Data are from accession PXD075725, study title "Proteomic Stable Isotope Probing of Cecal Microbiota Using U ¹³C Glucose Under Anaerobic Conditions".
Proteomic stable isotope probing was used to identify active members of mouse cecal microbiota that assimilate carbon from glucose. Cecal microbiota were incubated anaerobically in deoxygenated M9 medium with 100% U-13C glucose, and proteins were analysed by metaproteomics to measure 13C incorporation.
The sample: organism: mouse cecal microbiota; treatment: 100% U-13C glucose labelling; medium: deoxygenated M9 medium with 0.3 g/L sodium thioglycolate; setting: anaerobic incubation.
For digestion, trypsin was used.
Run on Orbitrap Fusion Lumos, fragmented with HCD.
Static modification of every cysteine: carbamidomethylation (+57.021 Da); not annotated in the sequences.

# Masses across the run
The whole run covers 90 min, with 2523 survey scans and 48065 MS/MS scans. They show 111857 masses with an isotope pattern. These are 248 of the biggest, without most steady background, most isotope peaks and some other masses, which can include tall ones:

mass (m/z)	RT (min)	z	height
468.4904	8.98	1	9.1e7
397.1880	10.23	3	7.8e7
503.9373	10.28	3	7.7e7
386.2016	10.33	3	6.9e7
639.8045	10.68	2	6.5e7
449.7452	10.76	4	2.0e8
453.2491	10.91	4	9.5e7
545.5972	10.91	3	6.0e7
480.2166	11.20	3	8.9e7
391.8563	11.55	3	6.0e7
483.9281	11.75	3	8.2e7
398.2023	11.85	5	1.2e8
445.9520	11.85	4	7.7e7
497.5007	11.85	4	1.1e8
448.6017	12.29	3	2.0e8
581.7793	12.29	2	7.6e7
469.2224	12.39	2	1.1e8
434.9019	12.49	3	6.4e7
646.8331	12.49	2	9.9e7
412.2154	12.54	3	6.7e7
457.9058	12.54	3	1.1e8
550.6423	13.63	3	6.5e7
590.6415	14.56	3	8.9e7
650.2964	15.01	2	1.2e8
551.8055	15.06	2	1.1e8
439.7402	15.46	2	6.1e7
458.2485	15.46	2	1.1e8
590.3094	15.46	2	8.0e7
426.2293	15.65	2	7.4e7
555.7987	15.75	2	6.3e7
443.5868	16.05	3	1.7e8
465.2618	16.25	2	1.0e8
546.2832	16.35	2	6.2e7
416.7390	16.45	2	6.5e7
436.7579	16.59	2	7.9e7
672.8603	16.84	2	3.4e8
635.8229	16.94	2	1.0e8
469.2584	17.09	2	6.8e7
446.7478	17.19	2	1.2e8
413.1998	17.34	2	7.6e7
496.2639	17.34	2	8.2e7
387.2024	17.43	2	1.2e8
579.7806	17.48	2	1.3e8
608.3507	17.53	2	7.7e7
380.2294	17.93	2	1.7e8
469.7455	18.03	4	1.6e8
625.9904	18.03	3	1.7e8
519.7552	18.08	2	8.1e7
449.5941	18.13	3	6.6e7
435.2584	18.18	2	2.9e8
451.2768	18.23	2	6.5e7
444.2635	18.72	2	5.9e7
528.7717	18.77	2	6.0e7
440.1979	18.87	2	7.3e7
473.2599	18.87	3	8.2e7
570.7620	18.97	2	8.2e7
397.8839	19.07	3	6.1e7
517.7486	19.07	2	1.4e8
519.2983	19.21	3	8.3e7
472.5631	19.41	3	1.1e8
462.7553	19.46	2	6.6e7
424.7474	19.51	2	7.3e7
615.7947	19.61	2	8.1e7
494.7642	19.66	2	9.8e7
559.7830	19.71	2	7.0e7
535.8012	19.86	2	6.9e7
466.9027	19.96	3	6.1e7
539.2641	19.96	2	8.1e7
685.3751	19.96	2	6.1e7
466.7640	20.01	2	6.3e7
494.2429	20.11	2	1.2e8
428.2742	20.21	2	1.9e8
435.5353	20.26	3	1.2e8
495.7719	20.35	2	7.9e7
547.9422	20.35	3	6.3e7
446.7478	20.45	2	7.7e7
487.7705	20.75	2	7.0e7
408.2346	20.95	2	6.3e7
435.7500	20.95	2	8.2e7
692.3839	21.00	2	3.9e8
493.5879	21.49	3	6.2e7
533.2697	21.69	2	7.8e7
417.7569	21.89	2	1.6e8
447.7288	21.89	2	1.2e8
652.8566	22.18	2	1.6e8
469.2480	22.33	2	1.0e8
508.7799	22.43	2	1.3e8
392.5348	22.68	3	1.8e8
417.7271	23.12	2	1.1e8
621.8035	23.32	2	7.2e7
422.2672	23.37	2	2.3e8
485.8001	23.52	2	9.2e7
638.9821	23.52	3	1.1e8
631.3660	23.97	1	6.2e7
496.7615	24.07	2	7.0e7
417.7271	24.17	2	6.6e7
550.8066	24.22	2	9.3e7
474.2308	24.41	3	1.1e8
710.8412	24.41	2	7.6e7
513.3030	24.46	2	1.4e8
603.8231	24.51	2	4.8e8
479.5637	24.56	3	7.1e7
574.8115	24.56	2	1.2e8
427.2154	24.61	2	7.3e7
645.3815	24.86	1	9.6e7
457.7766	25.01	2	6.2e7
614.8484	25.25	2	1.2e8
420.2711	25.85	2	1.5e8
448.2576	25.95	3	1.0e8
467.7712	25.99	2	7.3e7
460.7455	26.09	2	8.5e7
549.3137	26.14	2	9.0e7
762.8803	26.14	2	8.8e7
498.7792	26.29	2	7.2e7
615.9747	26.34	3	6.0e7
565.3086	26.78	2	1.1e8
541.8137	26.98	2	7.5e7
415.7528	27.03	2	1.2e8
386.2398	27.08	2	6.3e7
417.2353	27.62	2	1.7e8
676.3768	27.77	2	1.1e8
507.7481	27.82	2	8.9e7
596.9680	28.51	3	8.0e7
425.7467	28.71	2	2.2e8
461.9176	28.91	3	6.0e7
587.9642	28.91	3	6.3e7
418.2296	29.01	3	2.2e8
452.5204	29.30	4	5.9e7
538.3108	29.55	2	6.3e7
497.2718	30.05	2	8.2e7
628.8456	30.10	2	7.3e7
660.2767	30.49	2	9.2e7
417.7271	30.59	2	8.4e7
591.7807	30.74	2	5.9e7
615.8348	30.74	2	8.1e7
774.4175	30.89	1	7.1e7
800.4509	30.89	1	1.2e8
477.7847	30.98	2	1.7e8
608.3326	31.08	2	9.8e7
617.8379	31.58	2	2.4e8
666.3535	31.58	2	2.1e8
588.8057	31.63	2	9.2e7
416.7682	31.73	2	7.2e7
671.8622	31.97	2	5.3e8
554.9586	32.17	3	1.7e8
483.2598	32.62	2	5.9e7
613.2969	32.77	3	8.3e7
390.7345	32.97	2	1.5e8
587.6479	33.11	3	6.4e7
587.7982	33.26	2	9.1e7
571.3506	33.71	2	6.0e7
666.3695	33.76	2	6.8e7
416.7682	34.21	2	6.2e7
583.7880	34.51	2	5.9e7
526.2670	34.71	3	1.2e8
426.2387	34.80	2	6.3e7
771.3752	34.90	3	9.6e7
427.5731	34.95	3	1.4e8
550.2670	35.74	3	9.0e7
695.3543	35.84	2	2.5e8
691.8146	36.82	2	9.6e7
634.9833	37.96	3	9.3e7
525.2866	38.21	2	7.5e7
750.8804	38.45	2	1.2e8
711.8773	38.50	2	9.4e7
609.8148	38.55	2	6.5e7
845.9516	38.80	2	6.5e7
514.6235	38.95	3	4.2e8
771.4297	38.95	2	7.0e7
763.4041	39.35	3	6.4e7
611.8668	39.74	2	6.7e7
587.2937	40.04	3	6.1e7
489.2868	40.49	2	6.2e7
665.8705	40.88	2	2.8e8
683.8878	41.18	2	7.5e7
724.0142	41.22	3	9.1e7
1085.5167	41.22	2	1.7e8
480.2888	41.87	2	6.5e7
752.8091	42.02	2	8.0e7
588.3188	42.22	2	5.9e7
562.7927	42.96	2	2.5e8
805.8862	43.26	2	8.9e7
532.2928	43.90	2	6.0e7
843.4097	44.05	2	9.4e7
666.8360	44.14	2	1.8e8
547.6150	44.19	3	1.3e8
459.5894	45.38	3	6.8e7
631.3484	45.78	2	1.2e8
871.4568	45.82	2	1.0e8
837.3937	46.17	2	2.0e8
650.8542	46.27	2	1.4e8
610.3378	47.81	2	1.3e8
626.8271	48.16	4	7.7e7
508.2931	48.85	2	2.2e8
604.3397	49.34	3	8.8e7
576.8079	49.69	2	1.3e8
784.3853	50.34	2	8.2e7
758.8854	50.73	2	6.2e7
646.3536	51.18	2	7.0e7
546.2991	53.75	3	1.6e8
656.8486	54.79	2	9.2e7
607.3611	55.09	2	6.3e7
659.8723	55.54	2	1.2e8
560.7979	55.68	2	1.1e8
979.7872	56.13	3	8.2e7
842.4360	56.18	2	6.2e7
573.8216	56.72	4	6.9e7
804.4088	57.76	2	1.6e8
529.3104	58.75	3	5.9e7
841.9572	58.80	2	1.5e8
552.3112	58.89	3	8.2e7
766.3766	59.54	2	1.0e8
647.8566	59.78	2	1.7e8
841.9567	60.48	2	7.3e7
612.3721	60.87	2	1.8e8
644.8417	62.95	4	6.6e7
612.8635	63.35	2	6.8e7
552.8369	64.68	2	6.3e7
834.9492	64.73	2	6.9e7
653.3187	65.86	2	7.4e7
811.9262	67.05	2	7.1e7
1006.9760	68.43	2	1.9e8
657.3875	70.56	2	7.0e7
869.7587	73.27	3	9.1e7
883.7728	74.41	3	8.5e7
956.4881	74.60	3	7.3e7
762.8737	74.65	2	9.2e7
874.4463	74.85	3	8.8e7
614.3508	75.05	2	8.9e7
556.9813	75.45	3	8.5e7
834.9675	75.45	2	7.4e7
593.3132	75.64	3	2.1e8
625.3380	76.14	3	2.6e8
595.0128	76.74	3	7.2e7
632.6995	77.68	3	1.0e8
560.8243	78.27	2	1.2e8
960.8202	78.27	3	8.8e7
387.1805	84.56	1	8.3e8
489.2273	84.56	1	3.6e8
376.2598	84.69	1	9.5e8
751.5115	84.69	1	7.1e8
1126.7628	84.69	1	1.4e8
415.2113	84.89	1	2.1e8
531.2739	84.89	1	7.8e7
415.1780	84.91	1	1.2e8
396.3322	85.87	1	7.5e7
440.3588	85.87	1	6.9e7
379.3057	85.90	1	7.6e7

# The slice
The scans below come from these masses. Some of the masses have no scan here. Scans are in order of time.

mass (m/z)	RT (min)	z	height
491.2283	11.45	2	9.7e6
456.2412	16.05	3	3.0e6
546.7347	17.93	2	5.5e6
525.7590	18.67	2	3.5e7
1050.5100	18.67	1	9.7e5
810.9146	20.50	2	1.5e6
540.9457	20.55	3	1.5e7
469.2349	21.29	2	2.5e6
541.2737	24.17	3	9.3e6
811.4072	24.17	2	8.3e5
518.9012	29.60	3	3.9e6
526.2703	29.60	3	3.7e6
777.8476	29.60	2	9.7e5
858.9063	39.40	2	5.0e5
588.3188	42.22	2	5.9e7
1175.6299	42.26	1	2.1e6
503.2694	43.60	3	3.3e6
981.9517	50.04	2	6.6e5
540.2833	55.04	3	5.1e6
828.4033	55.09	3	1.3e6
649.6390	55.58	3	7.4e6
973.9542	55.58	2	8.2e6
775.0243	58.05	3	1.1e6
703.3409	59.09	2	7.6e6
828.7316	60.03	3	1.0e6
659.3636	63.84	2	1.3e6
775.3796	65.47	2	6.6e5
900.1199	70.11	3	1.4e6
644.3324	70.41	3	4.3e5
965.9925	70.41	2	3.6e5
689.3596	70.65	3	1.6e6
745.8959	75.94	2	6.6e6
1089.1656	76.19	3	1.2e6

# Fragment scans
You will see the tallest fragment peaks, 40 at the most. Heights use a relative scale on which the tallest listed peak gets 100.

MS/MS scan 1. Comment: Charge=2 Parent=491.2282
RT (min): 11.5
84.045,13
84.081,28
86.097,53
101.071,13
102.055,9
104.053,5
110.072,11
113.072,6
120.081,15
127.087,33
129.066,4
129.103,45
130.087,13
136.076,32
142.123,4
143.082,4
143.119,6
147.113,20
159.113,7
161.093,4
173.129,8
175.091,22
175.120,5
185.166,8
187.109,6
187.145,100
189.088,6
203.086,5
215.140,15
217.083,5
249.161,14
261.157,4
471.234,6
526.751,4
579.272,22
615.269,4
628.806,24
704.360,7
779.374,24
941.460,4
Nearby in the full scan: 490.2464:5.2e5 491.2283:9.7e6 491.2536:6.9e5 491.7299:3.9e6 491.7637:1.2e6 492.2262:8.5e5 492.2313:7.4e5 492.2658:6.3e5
What it could be:
1. AMGSCLTNK, probability 90%
Labelled peaks: 84.08 = imm. K-NH3 | 86.10 = imm. L/I | 104.05 = imm. M | 129.10 = y1-H2O | 130.09 = y1-NH3 | 147.11 = y1 | 175.09 = a2 | 203.09 = b2 | 261.16 = y2 | 779.37 = y7

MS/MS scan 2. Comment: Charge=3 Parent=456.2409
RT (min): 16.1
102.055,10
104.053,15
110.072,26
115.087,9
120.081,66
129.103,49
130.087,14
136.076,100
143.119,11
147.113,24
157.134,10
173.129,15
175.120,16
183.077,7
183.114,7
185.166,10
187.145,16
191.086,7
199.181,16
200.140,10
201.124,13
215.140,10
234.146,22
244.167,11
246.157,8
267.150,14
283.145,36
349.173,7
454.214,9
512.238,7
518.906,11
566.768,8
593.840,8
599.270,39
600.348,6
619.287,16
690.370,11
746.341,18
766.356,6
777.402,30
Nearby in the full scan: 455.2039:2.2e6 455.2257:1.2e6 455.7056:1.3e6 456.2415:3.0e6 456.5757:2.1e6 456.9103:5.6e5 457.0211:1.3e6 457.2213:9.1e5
What it could be: none found

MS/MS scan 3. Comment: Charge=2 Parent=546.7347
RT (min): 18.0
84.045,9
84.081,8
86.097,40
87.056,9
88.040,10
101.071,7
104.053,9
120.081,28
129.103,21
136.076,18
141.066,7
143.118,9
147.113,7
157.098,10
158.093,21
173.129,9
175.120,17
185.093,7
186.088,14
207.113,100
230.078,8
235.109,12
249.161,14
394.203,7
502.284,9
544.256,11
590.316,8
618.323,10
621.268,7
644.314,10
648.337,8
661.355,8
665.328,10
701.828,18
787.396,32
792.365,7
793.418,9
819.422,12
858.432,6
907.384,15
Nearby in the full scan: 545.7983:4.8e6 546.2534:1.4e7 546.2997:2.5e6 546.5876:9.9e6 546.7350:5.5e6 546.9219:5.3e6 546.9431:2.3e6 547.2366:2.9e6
What it could be:
1. NADMEDLER, probability 90%
Labelled peaks: 84.05 = imm. E-H2O | 86.10 = imm. L/I | 87.06 = a1 | 88.04 = imm. D | 104.05 = imm. M | 158.09 = a2 | 175.12 = y1 | 186.09 = b2 | 792.37 = y6 | 907.38 = y7

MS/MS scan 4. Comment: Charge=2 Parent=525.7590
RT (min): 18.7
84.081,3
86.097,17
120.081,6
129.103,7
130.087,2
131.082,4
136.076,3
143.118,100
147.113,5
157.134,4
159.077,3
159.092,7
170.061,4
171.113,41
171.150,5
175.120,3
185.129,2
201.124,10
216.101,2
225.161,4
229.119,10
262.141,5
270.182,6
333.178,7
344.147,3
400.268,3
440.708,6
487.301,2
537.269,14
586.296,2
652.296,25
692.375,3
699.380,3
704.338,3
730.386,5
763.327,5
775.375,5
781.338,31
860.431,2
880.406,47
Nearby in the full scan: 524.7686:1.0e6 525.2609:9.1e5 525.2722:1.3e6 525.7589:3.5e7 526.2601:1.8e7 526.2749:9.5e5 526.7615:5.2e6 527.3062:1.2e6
What it could be:
1. AVVEDGFADK, probability 99%
Labelled peaks: 84.08 = imm. K-NH3 | 120.08 = imm. F | 129.10 = y1-H2O | 130.09 = y1-NH3 | 143.12 = a2 | 147.11 = y1 | 171.11 = b2 | 201.12 = int VE-CO | 229.12 = int VE | 262.14 = y2 | 270.18 = b3 | 333.18 = y3 | 344.15 = int VED | 440.71 = y8++ | 537.27 = y5 | 652.30 = y6 | 763.33 = y7-H2O | 781.34 = y7 | 880.41 = y8

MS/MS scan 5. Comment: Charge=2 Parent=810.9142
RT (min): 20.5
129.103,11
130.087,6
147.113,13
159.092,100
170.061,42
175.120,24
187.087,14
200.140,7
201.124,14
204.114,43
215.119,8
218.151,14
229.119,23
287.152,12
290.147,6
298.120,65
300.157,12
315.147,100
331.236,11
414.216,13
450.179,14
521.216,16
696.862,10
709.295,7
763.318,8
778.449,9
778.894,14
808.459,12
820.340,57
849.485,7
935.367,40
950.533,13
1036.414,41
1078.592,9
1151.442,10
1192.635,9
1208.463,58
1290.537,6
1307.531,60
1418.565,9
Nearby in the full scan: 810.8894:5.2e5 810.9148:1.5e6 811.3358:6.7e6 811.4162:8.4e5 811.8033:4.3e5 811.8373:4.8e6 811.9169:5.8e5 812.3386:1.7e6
What it could be:
1. VEAENGATAGKFDLAK, probability 99%
Labelled peaks: 129.10 = y1-H2O | 130.09 = y1-NH3 | 147.11 = y1 | 200.14 = y2-H2O | 201.12 = a2 | 218.15 = y2 | 229.12 = b2 | 300.16 = b3 | 331.24 = y3 | 696.86 = y14++ | 778.45 = y7 | 849.49 = y8 | 950.53 = y9 | 1078.59 = y11 | 1192.64 = y12

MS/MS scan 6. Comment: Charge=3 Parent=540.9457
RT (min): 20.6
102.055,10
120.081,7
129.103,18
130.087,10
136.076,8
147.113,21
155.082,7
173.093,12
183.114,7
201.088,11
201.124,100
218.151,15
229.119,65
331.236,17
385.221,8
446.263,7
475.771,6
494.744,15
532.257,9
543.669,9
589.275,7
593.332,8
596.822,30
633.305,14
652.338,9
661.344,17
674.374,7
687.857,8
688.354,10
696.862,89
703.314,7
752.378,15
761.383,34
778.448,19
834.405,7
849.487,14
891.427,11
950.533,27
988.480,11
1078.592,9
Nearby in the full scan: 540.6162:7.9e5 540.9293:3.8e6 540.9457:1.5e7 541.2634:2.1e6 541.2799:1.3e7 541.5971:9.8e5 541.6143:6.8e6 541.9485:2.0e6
The same neutral mass as scan 5, at another charge and at about the same time. The peaks in common include scan 5's y1, y2, y3, y7, y8, y9, y11 and y14++.
What it could be:
1. VEAENGATAGKFDLAK, probability 99%
Labelled peaks: 102.06 = imm. E | 120.08 = imm. F | 129.10 = y1-H2O | 130.09 = y1-NH3 | 147.11 = y1 | 155.08 = int AT-H2O | 173.09 = int AT | 201.09 = int EA | 201.12 = a2 | 218.15 = y2 | 229.12 = b2 | 331.24 = y3 | 446.26 = y4 | 475.77 = y9++ | 593.33 = y5 | 596.82 = y12++ | 652.34 = y13-H2O++ | 661.34 = y13++ | 687.86 = y14-H2O++ | 688.35 = y14-NH3++ | 696.86 = y14++ | 752.38 = y15-H2O++ | 761.38 = y15++ | 778.45 = y7 | 849.49 = y8 | 950.53 = y9 | 1078.59 = y11

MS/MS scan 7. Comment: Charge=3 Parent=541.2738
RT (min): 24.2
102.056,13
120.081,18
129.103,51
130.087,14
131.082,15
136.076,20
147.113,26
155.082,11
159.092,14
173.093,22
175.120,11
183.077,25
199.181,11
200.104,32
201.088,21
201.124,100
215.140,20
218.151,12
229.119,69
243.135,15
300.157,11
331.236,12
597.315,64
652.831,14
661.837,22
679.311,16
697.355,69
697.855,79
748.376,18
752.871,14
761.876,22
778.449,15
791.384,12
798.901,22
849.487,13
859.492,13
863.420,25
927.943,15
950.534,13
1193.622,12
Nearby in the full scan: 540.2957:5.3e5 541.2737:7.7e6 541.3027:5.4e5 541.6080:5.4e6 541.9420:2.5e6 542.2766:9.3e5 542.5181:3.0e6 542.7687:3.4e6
Compared with scan 6, the neutral mass is about 0.98 Da heavier. Recurring here: scan 6's b2, y1, y2, y3, y7, y8 and y9. Moved by the same mass, divided by the ion's charge: scan 6's y12++ to 597.32, y13++ to 661.84, y14++ to 697.36, y15++ to 761.88.
What it could be:
1. VEAEN[Deamidated]GATAGKFDLAK, probability 95%
Labelled peaks: 102.06 = imm. E | 120.08 = imm. F | 129.10 = y1-H2O | 130.09 = y1-NH3 | 147.11 = y1 | 155.08 = int AT-H2O | 173.09 = int AT | 183.08 = int EA-H2O | 201.09 = int EA | 201.12 = a2 | 218.15 = y2 | 229.12 = b2 | 300.16 = b3 | 331.24 = y3 | 597.32 = y12++ | 652.83 = y13-H2O++ | 661.84 = y13++ | 697.36 = y14++ | 697.86 = y14++ isotope | 752.87 = y15-H2O++ | 761.88 = y15++ | 778.45 = y7 | 849.49 = y8 | 950.53 = y9 | 1193.62 = y12

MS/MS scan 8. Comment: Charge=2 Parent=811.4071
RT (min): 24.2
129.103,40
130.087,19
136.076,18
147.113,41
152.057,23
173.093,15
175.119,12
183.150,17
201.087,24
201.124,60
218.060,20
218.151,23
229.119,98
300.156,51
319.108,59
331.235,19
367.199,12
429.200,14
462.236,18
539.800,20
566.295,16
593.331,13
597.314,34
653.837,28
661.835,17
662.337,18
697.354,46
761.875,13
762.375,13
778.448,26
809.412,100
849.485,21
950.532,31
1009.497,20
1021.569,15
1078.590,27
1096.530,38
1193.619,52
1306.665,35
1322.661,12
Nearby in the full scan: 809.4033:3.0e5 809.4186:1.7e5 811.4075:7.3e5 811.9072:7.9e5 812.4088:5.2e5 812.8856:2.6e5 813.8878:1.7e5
Same neutral mass as scan 7, in a different charge state and at about the same time. The peaks in common include that scan's y7, y8, y9, y12, y12++, y13++, y14++ and y15++.
What it could be:
1. VEAEN[Deamidated]GATAGKFDLAK, probability 99%
Labelled peaks: 129.10 = y1-H2O | 130.09 = y1-NH3 | 147.11 = y1 | 173.09 = int AT | 201.09 = int EA | 201.12 = a2 | 218.15 = y2 | 229.12 = b2 | 300.16 = b3 | 331.24 = y3 | 429.20 = b4 | 539.80 = y11++ | 593.33 = y5 | 597.31 = y12++ | 661.84 = y13++ | 662.34 = y13++ isotope | 697.35 = y14++ | 761.88 = y15++ | 762.38 = y15++ isotope | 778.45 = y7 | 849.49 = y8 | 950.53 = y9 | 1021.57 = y10 | 1078.59 = y11 | 1193.62 = y12 | 1322.66 = y13

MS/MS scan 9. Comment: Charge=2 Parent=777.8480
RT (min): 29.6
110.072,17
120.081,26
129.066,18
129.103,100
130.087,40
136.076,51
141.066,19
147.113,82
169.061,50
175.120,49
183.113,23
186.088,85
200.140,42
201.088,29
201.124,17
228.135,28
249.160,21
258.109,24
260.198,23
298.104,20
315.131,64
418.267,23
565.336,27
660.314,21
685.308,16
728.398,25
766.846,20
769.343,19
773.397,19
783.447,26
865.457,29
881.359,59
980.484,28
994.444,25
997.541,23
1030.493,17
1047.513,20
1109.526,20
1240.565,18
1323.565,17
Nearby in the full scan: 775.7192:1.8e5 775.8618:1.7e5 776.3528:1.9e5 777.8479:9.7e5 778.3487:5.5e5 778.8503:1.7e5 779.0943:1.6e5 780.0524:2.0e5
What it could be:
1. GQEMEDHYFGTIK, probability 99%
Labelled peaks: 110.07 = imm. H | 120.08 = imm. F | 129.10 = y1-H2O | 130.09 = y1-NH3 | 136.08 = imm. Y | 147.11 = y1 | 169.06 = b2-NH3 | 186.09 = b2 | 258.11 = int QE | 260.20 = y2 | 298.10 = b3-NH3 | 315.13 = b3 | 418.27 = y4 | 565.34 = y5 | 685.31 = y11++ | 728.40 = y6 | 769.34 = precursor-NH3++ | 865.46 = y7 | 980.48 = y8 | 1109.53 = y9 | 1240.57 = y10

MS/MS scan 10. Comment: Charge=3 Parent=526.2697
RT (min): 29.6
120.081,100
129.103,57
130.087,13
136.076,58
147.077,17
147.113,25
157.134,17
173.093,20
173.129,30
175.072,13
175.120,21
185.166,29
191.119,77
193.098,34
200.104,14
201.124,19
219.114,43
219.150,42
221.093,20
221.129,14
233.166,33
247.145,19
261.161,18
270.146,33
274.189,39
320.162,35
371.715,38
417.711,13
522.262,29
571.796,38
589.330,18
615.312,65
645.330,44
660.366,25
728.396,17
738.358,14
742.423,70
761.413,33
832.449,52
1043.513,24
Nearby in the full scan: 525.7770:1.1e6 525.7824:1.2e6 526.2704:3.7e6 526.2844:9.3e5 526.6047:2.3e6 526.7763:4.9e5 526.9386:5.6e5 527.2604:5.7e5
What it could be:
1. SSIFVDADPDQVRK, probability 90%
Labelled peaks: 120.08 = imm. F | 129.10 = y1-H2O | 130.09 = y1-NH3 | 147.08 = a2 | 147.11 = y1 | 175.07 = b2 | 270.15 = b3-H2O | 371.72 = y6++ | 522.26 = y9++ | 571.80 = y10++ | 645.33 = y11++ | 742.42 = y6 | 1043.51 = y9

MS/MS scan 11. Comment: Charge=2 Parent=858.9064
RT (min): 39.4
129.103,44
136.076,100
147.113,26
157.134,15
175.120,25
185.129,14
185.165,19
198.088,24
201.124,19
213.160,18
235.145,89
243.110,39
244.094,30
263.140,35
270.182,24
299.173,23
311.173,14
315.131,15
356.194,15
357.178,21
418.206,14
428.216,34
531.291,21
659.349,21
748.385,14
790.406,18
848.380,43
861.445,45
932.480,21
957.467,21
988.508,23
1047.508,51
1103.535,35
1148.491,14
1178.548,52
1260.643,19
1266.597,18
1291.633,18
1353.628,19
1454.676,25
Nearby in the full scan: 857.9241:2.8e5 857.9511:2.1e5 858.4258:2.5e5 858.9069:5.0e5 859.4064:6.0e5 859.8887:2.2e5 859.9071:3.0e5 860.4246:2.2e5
What it could be:
1. YVTSYDESLQLENR, probability 99%
Labelled peaks: 136.08 = imm. Y | 175.12 = y1 | 235.15 = a2 | 263.14 = b2 | 357.18 = int LEN | 418.21 = y3 | 531.29 = y4 | 659.35 = y5 | 988.51 = y8 | 1103.54 = y9 | 1266.60 = y10 | 1353.63 = y11 | 1454.68 = y12

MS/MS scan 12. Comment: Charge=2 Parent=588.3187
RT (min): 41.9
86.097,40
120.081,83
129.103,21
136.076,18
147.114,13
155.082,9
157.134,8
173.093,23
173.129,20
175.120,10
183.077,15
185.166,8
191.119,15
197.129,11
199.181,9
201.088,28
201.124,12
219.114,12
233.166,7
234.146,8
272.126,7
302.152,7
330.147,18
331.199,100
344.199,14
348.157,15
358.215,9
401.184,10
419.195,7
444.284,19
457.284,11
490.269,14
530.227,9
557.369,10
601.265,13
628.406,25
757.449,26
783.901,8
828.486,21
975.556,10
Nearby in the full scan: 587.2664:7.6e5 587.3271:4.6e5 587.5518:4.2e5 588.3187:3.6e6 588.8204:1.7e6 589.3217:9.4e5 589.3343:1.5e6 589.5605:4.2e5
What it could be:
1. EAFAEAIIPSK, probability 99%
Labelled peaks: 86.10 = imm. L/I | 120.08 = imm. F | 129.10 = y1-H2O | 147.11 = y1 | 173.09 = a2 | 183.08 = b2-H2O | 191.12 = int AF-CO | 201.09 = b2 | 219.11 = int AF | 234.15 = y2 | 272.13 = int AEA | 330.15 = b3-H2O | 331.20 = y3 | 348.16 = b3 | 401.18 = b4-H2O | 419.20 = b4 | 444.28 = y4 | 530.23 = b5-H2O | 557.37 = y5 | 601.27 = b6-H2O | 628.41 = y6 | 757.45 = y7 | 828.49 = y8 | 975.56 = y9

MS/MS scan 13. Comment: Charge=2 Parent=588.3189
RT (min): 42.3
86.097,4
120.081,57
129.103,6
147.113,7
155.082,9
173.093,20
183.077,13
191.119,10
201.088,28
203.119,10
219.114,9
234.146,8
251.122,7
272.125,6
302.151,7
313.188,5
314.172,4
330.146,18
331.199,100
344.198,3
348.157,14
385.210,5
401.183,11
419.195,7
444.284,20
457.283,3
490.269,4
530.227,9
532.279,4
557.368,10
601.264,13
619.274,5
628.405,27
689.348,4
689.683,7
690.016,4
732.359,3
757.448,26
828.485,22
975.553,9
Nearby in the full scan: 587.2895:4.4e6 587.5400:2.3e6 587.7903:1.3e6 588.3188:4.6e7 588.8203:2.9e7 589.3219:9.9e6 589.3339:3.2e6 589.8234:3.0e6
The same precursor as scan 12 and at about the same time. The peaks in common include scan 12's y2, y3, y4, y5, y6, y7, y8 and y9.
What it could be:
1. EAFAEAIIPSK, probability 99%
Labelled peaks: 86.10 = imm. L/I | 120.08 = imm. F | 129.10 = y1-H2O | 147.11 = y1 | 173.09 = a2 | 183.08 = b2-H2O | 191.12 = int AF-CO | 201.09 = b2 | 219.11 = int AF | 234.15 = y2 | 272.13 = int AEA | 313.19 = y3-H2O | 314.17 = y3-NH3 | 330.15 = b3-H2O | 331.20 = y3 | 348.16 = b3 | 385.21 = int AEAI | 401.18 = b4-H2O | 419.20 = b4 | 444.28 = y4 | 530.23 = b5-H2O | 557.37 = y5 | 601.26 = b6-H2O | 619.27 = b6 | 628.41 = y6 | 732.36 = b7 | 757.45 = y7 | 828.49 = y8 | 975.55 = y9

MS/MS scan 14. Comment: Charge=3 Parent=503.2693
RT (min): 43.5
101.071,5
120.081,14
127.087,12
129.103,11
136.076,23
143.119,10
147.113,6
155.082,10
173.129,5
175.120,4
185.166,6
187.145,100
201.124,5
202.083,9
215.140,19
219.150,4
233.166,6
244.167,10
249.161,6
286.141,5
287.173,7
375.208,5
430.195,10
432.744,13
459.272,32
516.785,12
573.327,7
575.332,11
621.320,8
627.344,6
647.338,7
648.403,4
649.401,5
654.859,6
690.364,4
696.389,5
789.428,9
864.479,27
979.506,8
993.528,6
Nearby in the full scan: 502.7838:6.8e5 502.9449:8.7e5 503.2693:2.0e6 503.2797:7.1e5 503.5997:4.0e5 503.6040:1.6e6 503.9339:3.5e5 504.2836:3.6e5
What it could be:
1. TLSGGLDPAALHMPK, probability 99%
Labelled peaks: 129.10 = y1-H2O | 147.11 = y1 | 173.13 = int LS-CO | 187.15 = a2 | 201.12 = int LS | 202.08 = int SGG | 215.14 = b2 | 244.17 = y2 | 286.14 = int GLD | 375.21 = y3 | 432.74 = y8++ | 621.32 = int PAALHM | 647.34 = y13++ | 696.39 = y6 | 864.48 = y8 | 979.51 = y9

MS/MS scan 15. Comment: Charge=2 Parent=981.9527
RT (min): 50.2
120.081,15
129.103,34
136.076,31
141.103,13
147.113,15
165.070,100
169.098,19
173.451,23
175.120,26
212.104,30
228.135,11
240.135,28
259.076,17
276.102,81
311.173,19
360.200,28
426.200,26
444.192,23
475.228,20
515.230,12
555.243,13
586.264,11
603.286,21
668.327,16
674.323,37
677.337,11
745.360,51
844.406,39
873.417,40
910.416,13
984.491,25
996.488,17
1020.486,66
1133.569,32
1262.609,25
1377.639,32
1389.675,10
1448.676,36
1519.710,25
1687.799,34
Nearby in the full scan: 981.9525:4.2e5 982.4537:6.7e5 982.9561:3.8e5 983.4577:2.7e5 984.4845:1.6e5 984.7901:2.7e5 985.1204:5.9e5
What it could be:
1. M[Oxidation]QPAAADELFQAAQDNAR, probability 99%
Labelled peaks: 120.08 = imm. F | 141.10 = int PA-CO | 169.10 = int PA | 175.12 = y1 | 212.10 = b2-CH4SO | 240.14 = int PAA | 259.08 = b2-NH3 | 276.10 = b2 | 311.17 = int PAAA | 360.20 = y3 | 426.20 = int PAAAD | 444.19 = b4 | 475.23 = y4 | 515.23 = b5 | 555.24 = int PAAADE | 586.26 = b6 | 603.29 = y5 | 674.32 = y6 | 745.36 = y7 | 844.41 = y16++ | 873.42 = y8 | 1020.49 = y9 | 1133.57 = y10 | 1262.61 = y11 | 1377.64 = y12 | 1448.68 = y13 | 1519.71 = y14 | 1687.80 = y16

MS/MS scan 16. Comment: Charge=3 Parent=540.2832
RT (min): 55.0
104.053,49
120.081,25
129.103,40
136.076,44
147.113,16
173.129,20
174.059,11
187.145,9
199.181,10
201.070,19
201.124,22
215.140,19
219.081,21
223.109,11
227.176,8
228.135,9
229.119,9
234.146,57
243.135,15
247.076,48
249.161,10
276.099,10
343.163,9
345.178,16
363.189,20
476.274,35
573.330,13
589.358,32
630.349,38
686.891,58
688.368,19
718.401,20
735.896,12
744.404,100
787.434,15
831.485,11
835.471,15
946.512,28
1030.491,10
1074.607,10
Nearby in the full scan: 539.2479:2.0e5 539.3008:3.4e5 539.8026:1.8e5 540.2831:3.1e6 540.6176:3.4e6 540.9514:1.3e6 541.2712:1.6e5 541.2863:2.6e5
What it could be:
1. MDLNAKDLEILESK, probability 99%
Labelled peaks: 104.05 = imm. M | 129.10 = y1-H2O | 147.11 = y1 | 199.18 = int IL-CO | 201.12 = int DL-CO | 215.14 = int LE-CO | 219.08 = a2 | 227.18 = int IL | 228.14 = int LN | 229.12 = int DL | 234.15 = y2 | 243.14 = int LE | 247.08 = b2 | 343.16 = int DLN | 345.18 = y3-H2O | 363.19 = y3 | 476.27 = y4 | 573.33 = y10++ | 589.36 = y5 | 630.35 = y11++ | 686.89 = y12++ | 718.40 = y6 | 735.90 = y13-NH3++ | 744.40 = y13++ | 831.49 = y7 | 946.51 = y8 | 1030.49 = b9 | 1074.61 = y9

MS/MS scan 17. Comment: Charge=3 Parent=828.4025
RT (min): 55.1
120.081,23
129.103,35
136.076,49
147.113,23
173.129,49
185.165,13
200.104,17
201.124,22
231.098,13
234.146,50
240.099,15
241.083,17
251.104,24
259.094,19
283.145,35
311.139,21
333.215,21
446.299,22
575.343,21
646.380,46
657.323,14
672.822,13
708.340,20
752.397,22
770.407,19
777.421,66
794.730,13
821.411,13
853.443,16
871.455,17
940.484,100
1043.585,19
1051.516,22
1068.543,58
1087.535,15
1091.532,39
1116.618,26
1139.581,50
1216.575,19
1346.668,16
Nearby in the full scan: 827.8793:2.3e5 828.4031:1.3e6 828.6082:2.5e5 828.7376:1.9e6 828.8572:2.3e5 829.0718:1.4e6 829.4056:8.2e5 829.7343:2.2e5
What it could be:
1. EENGKVLTSEEQAQYMAELVSK, probability 99%
Labelled peaks: 129.10 = y1-H2O | 136.08 = imm. Y | 147.11 = y1 | 200.10 = int QA | 231.10 = a2 | 234.15 = y2 | 241.08 = b2-H2O | 259.09 = b2 | 333.22 = y3 | 446.30 = y4 | 575.34 = y5 | 646.38 = y6 | 657.32 = b6 | 672.82 = b12++ | 708.34 = b13++ | 752.40 = b7-H2O | 770.41 = b7 | 777.42 = y7 | 853.44 = b8-H2O | 871.46 = b8 | 940.48 = y8 | 1051.52 = y9-NH3 | 1068.54 = y9 | 1087.54 = b10 | 1139.58 = y10 | 1216.58 = b11

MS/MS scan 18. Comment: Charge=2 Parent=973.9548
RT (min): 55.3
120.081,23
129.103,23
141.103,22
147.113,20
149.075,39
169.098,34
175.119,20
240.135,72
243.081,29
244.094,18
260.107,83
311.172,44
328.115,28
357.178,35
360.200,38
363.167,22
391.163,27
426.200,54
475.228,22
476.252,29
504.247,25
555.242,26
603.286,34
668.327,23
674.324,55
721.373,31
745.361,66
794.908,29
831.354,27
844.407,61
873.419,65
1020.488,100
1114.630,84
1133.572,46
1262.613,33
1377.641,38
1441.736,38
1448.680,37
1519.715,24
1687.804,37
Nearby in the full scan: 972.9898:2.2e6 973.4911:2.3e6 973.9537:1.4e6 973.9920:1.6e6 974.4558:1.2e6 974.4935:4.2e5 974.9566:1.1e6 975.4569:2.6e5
Compared with scan 15, the neutral mass is about 16.00 Da lighter. The peaks in common include that scan's y9, y10, y11, y12, y13, y14, y16 and y16++. Shifted by that mass: scan 15's b2 to 260.11.
What it could be:
1. MQPAAADELFQAAQDNAR, probability 99%
Labelled peaks: 120.08 = imm. F | 141.10 = int PA-CO | 169.10 = int PA | 175.12 = y1 | 240.14 = int PAA | 243.08 = b2-NH3 | 244.09 = int QD | 260.11 = b2 | 311.17 = int PAAA | 360.20 = y3 | 426.20 = int PAAAD | 475.23 = y4 | 555.24 = int PAAADE | 603.29 = y5 | 674.32 = y6 | 745.36 = y7 | 844.41 = y16++ | 873.42 = y8 | 1020.49 = y9 | 1133.57 = y10 | 1262.61 = y11 | 1377.64 = y12 | 1448.68 = y13 | 1519.72 = y14 | 1687.80 = y16
Likely co-fragmented peptide: IGADFPDDPKEQLMGAIK/2 at m/z 972.99, with 147.11 = y1 | 357.18 = b4 | 504.25 = b5 | 831.35 = b8 | 1114.63 = y10 | 1441.74 = y13

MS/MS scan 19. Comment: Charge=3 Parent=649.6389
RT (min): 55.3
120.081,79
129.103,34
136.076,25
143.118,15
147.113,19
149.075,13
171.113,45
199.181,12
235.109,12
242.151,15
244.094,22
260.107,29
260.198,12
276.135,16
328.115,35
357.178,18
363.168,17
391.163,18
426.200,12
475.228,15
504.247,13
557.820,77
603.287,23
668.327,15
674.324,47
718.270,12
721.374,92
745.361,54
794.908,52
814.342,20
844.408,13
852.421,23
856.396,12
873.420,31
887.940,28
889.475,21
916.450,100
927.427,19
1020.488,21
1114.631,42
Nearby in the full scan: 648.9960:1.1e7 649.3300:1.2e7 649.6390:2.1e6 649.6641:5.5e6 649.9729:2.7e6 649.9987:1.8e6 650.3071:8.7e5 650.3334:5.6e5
Same neutral mass as scan 18, in a different charge state and at about the same time. The peaks in common include that scan's b2, y4, y5, y6, y7, y8, y9 and y16++.
What it could be:
1. MQPAAADELFQAAQDNAR, probability 90%
Labelled peaks: 120.08 = imm. F | 260.11 = b2 | 426.20 = int PAAAD | 475.23 = y4 | 603.29 = y5 | 674.32 = y6 | 745.36 = y7 | 814.34 = b8 | 844.41 = y16++ | 856.40 = y8-NH3 | 873.42 = y8 | 927.43 = b9 | 1020.49 = y9
Likely co-fragmented peptide: IGADFPDDPKEQLMGAIK/3 at m/z 649.00, with 147.11 = y1 | 171.11 = b2 | 242.15 = b3 | 260.20 = y2 | 357.18 = b4 | 504.25 = b5 | 1114.63 = y10

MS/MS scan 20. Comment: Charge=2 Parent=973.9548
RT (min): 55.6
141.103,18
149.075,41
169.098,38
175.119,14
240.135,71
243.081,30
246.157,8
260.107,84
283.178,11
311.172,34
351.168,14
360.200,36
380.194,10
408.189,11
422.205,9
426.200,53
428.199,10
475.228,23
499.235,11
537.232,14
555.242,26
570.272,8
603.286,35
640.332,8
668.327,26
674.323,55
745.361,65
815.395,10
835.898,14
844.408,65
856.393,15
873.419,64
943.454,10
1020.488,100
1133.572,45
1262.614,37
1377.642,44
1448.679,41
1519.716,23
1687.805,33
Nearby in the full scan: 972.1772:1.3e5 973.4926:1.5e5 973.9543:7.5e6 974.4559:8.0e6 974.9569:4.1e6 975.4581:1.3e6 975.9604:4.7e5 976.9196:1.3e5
The same precursor as scan 18 and at about the same time. The peaks in common include that scan's y9, y10, y11, y12, y13, y14, y16 and y16++.
What it could be:
1. MQPAAADELFQAAQDNAR, probability 99%
Labelled peaks: 141.10 = int PA-CO | 169.10 = int PA | 175.12 = y1 | 240.14 = int PAA | 243.08 = b2-NH3 | 246.16 = y2 | 260.11 = b2 | 311.17 = int PAAA | 360.20 = y3 | 426.20 = int PAAAD | 428.20 = b4 | 475.23 = y4 | 499.24 = b5 | 555.24 = int PAAADE | 570.27 = b6 | 603.29 = y5 | 674.32 = y6 | 745.36 = y7 | 835.90 = y16-NH3++ | 844.41 = y16++ | 856.39 = y8-NH3 | 873.42 = y8 | 1020.49 = y9 | 1133.57 = y10 | 1262.61 = y11 | 1377.64 = y12 | 1448.68 = y13 | 1519.72 = y14 | 1687.81 = y16

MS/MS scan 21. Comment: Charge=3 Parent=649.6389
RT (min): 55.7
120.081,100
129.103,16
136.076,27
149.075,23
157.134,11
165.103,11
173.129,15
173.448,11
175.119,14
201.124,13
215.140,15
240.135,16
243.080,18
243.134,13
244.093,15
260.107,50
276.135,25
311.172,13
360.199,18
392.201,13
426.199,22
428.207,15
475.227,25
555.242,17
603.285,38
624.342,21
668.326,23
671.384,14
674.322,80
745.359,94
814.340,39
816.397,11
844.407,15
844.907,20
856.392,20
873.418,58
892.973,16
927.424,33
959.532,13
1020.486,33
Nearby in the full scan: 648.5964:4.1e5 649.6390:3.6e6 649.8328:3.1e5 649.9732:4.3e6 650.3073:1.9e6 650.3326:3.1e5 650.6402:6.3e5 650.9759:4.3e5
The same precursor as scan 19 and at about the same time. Recurring here: scan 19's b9, y4, y5, y6, y7, y8, y9 and y16++.
What it could be:
1. MQPAAADELFQAAQDNAR, probability 99%
Labelled peaks: 120.08 = imm. F | 175.12 = y1 | 215.14 = int EL-CO | 240.14 = int PAA | 243.08 = b2-NH3 | 243.13 = int EL | 244.09 = int QD | 260.11 = b2 | 276.14 = int FQ | 311.17 = int PAAA | 360.20 = y3 | 426.20 = int PAAAD | 428.21 = y8-H2O++ | 475.23 = y4 | 555.24 = int PAAADE | 603.29 = y5 | 674.32 = y6 | 745.36 = y7 | 814.34 = b8 | 844.41 = y16++ | 844.91 = y16++ isotope | 856.39 = y8-NH3 | 873.42 = y8 | 927.42 = b9 | 1020.49 = y9

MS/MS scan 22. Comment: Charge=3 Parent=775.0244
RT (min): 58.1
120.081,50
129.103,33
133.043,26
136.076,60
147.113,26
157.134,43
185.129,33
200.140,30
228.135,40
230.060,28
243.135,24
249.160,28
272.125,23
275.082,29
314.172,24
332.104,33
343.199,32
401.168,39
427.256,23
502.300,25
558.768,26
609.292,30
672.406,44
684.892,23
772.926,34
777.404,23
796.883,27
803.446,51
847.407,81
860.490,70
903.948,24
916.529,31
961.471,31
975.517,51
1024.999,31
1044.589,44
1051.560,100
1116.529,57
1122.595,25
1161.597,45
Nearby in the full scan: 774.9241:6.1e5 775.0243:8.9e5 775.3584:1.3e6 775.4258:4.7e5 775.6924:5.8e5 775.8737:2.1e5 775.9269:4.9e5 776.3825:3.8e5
What it could be: no reliable match

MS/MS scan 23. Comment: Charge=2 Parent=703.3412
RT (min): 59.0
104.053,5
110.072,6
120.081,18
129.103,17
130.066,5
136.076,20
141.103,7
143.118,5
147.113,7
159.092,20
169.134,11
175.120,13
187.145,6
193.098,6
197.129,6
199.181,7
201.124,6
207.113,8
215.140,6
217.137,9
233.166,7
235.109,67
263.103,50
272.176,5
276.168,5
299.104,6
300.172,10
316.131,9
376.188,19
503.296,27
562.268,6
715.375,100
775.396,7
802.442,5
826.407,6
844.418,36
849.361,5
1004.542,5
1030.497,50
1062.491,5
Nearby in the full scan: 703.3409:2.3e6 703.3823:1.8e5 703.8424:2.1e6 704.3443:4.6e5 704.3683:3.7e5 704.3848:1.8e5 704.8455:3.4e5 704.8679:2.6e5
What it could be:
1. DFIWEPDASVAR, probability 99%
Labelled peaks: 120.08 = imm. F | 159.09 = imm. W | 175.12 = y1 | 235.11 = a2 | 263.10 = b2 | 272.18 = int IW-CO | 300.17 = int IW | 316.13 = int WE | 376.19 = b3 | 503.30 = y5 | 562.27 = b4 | 715.38 = y7 | 826.41 = y8-H2O | 844.42 = y8 | 1030.50 = y9

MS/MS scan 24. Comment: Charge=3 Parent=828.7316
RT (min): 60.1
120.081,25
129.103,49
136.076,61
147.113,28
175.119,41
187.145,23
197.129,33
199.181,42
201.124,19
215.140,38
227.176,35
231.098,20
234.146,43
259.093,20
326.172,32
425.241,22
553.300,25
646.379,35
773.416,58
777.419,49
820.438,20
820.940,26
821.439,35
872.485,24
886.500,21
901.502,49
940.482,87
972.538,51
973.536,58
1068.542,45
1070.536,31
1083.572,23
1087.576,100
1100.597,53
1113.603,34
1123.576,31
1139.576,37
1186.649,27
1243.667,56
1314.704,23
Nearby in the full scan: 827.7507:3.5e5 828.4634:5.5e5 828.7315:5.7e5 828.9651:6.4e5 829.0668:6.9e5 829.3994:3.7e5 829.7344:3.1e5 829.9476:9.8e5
Compared with scan 17, the neutral mass is about 0.99 Da heavier. Recurring here: that scan's b2, y1, y2, y6, y7, y8, y9 and y10.
What it could be:
1. EEN[Deamidated]GKVLTSEEQAQYMAELVSK, probability 70%
2. other, probability 30%
Labelled peaks: 129.10 = y1-H2O | 136.08 = imm. Y | 147.11 = y1 | 215.14 = y4-NH3++ | 231.10 = a2 | 234.15 = y2 | 259.09 = b2 | 646.38 = y6 | 777.42 = y7 | 940.48 = y8 | 1068.54 = y9 | 1139.58 = y10

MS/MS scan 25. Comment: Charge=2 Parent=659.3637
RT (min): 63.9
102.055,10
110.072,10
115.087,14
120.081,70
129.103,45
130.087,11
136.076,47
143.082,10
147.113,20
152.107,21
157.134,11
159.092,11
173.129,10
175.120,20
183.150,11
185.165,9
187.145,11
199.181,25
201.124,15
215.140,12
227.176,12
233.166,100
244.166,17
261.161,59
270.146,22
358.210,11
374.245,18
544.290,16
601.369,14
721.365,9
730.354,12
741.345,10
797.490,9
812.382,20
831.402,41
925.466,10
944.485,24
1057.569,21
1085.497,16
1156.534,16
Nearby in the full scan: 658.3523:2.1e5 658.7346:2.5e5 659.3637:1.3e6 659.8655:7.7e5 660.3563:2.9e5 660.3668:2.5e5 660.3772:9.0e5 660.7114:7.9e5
What it could be:
1. FIIITADWNPK, probability 99%
Labelled peaks: 120.08 = imm. F | 129.10 = y1-H2O | 130.09 = y1-NH3 | 147.11 = y1 | 159.09 = imm. W | 187.15 = int IT-CO | 199.18 = int II-CO | 215.14 = int IT | 227.18 = int II | 233.17 = a2 | 244.17 = y2 | 261.16 = b2 | 358.21 = y3 | 374.25 = b3 | 544.29 = y4 | 730.35 = y6 | 831.40 = y7 | 944.49 = y8 | 1057.57 = y9

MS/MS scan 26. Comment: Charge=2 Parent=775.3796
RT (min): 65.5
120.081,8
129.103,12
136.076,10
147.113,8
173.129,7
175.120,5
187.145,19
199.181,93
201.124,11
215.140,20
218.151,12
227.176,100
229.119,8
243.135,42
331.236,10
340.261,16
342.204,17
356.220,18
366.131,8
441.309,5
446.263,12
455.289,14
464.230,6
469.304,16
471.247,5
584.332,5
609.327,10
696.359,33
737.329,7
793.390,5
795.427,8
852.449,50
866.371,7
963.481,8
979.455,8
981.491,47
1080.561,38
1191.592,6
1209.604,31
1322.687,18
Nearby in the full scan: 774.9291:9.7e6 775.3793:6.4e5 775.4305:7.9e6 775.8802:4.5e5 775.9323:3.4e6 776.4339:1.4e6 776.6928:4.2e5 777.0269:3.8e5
What it could be:
1. SLADALLEGTDMSAR, probability 90%
Labelled peaks: 173.13 = a2 | 175.12 = y1 | 201.12 = b2 | 464.23 = y4 | 737.33 = y7 | 795.43 = b8-H2O | 852.45 = b9-H2O | 866.37 = y8 | 979.46 = y9
Likely co-fragmented peptide: ILIEVEGVSYDIAK/2 at m/z 774.93, with 147.11 = y1 | 218.15 = y2 | 227.18 = b2 | 331.24 = y3 | 340.26 = b3 | 446.26 = y4 | 469.30 = b4 | 609.33 = y5 | 696.36 = y6 | 981.49 = y9 | 1080.56 = y10 | 1209.60 = y11 | 1322.69 = y12

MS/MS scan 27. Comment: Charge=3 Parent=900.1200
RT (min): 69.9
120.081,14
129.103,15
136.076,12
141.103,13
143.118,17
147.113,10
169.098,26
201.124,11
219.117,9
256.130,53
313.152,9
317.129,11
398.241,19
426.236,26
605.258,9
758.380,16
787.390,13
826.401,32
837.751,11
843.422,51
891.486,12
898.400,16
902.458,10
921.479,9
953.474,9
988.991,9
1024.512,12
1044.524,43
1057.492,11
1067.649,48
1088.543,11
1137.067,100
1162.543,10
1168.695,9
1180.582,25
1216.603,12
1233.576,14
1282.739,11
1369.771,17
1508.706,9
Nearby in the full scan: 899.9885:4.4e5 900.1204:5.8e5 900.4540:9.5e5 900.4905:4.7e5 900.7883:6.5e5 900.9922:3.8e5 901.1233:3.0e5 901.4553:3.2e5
What it could be:
1. GLPASPGAAAGQIVFQADDAEAWAEKK, probability 90%
Labelled peaks: 120.08 = imm. F | 129.10 = y1-H2O | 141.10 = int PA-CO | 143.12 = a2 | 147.11 = y1 | 169.10 = int PA | 256.13 = int PAS | 313.15 = int ASPG | 398.24 = a5 | 426.24 = b5 | 843.42 = y25+++ | 953.47 = y17++ | 988.99 = y18++ | 1024.51 = y19++ | 1088.54 = y21++ | 1137.07 = y22++ | 1162.54 = y10 | 1180.58 = y23++ | 1233.58 = y11 | 1508.71 = y13
Likely co-fragmented peptide: MGGALSNTPAADLGAIVIK/2 at m/z 899.99, with 317.13 = b4 | 1067.65 = y11 | 1168.70 = y12 | 1282.74 = y13 | 1369.77 = y14

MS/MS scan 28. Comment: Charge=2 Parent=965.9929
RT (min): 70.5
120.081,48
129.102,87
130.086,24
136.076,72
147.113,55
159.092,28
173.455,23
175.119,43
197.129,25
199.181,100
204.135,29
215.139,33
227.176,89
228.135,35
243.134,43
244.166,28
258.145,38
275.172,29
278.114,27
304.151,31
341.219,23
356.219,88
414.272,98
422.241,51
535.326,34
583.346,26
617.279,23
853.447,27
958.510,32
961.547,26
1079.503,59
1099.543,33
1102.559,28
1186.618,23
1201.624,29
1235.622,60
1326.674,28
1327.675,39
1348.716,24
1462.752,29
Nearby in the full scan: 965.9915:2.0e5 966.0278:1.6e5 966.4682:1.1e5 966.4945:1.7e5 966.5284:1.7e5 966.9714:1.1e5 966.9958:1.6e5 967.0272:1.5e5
What it could be:
1. SSEIEAIVAECTNIPIGK, probability 85%
2. other, probability 15%
Labelled peaks: 129.10 = y1-H2O | 130.09 = y1-NH3 | 147.11 = y1 | 204.14 = y2 | 414.27 = y4 | 617.28 = b6 | 1102.56 = y10 | 1201.62 = y11
Likely co-fragmented peptide: ILELNLNEEEKALFQK/2 at m/z 966.03, with 227.18 = b2 | 275.17 = y2 | 356.22 = b3 | 422.24 = y3 | 535.33 = y4 | 583.35 = b5 | 1235.62 = y10 | 1348.72 = y11 | 1462.75 = y12

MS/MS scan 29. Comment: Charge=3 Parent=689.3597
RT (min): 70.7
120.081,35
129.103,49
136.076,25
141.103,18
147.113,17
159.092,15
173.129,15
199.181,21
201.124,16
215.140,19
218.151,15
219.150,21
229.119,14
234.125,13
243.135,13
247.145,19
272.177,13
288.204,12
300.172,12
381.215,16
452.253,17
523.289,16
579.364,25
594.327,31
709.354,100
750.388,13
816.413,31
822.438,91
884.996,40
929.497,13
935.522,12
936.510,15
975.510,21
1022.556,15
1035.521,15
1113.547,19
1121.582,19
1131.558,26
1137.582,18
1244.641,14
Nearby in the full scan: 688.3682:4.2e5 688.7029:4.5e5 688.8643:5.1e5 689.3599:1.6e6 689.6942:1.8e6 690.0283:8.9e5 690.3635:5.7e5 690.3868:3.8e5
What it could be:
1. VKVSDASEIDSLLDAAAYAK, probability 99%
Labelled peaks: 129.10 = y1-H2O | 136.08 = imm. Y | 147.11 = y1 | 201.12 = y2-NH3 | 215.14 = int EI-CO | 218.15 = y2 | 229.12 = int ID | 243.14 = int EI | 381.22 = y3 | 452.25 = y4 | 523.29 = y5 | 594.33 = y6 | 709.35 = y7 | 816.41 = b8 | 822.44 = y8 | 929.50 = b9 | 935.52 = y9 | 1022.56 = y10 | 1113.55 = b11-H2O | 1131.56 = b11 | 1137.58 = y11 | 1244.64 = b12

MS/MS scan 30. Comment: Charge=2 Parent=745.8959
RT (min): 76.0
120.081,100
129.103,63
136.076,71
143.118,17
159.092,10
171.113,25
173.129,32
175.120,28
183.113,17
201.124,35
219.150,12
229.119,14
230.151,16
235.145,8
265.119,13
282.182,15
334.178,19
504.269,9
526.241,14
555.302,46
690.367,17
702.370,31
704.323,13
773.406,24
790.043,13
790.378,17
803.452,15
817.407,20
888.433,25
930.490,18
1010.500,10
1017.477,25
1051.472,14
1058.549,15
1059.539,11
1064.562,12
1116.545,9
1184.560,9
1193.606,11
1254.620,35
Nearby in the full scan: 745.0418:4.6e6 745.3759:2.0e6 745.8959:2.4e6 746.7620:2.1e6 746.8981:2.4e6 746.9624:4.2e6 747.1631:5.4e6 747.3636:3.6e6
What it could be:
1. GIYVQLIDDLEGR, probability 99%
Labelled peaks: 136.08 = imm. Y | 143.12 = a2 | 171.11 = b2 | 175.12 = y1 | 334.18 = b3 | 704.32 = y6 | 817.41 = y7 | 930.49 = y8 | 1058.55 = y9

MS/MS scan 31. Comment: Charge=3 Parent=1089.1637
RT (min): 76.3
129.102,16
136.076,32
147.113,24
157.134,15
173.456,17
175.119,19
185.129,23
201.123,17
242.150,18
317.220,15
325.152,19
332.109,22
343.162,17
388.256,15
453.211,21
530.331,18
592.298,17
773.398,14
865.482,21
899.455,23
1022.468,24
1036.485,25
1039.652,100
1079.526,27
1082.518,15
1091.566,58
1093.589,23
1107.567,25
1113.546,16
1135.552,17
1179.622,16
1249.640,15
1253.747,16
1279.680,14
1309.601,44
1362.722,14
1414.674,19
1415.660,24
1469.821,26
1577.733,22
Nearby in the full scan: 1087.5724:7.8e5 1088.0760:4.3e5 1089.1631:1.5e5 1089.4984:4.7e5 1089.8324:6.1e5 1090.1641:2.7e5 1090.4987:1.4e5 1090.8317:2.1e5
What it could be:
1. LAGYDQPECYIYEIACWQSIAQKDESK, probability 60%
2. other, probability 40%
Labelled peaks: 129.10 = y1-H2O | 136.08 = imm. Y | 147.11 = y1 | 157.13 = a2 | 185.13 = b2 | 242.15 = b3 | 1309.60 = y21++

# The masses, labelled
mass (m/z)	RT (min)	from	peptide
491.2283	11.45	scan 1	AMGSCLTNK
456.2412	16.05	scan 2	no label
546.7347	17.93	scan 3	NADMEDLER
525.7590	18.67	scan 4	AVVEDGFADK
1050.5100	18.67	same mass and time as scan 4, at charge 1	AVVEDGFADK
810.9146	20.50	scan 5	VEAENGATAGKFDLAK
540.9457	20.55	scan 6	VEAENGATAGKFDLAK
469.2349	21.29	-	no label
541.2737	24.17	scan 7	VEAEN[Deamidated]GATAGKFDLAK
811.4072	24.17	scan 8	VEAEN[Deamidated]GATAGKFDLAK
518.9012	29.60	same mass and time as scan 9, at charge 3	GQEMEDHYFGTIK
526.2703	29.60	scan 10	SSIFVDADPDQVRK
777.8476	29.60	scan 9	GQEMEDHYFGTIK
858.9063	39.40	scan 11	YVTSYDESLQLENR
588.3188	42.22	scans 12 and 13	EAFAEAIIPSK
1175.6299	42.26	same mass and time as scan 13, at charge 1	EAFAEAIIPSK
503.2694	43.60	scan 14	TLSGGLDPAALHMPK
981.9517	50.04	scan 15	M[Oxidation]QPAAADELFQAAQDNAR
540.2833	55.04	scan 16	MDLNAKDLEILESK
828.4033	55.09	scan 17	EENGKVLTSEEQAQYMAELVSK
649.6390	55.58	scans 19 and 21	MQPAAADELFQAAQDNAR
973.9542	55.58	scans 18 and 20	MQPAAADELFQAAQDNAR
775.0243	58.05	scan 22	no label
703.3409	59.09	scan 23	DFIWEPDASVAR
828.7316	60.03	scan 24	EEN[Deamidated]GKVLTSEEQAQYMAELVSK (uncertain)
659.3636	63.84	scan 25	FIIITADWNPK
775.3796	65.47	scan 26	SLADALLEGTDMSAR
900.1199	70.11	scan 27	GLPASPGAAAGQIVFQADDAEAWAEKK
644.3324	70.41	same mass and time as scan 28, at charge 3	SSEIEAIVAECTNIPIGK
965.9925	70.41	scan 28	SSEIEAIVAECTNIPIGK
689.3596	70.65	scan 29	VKVSDASEIDSLLDAAAYAK
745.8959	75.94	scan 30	GIYVQLIDDLEGR
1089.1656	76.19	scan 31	LAGYDQPECYIYEIACWQSIAQKDESK (uncertain)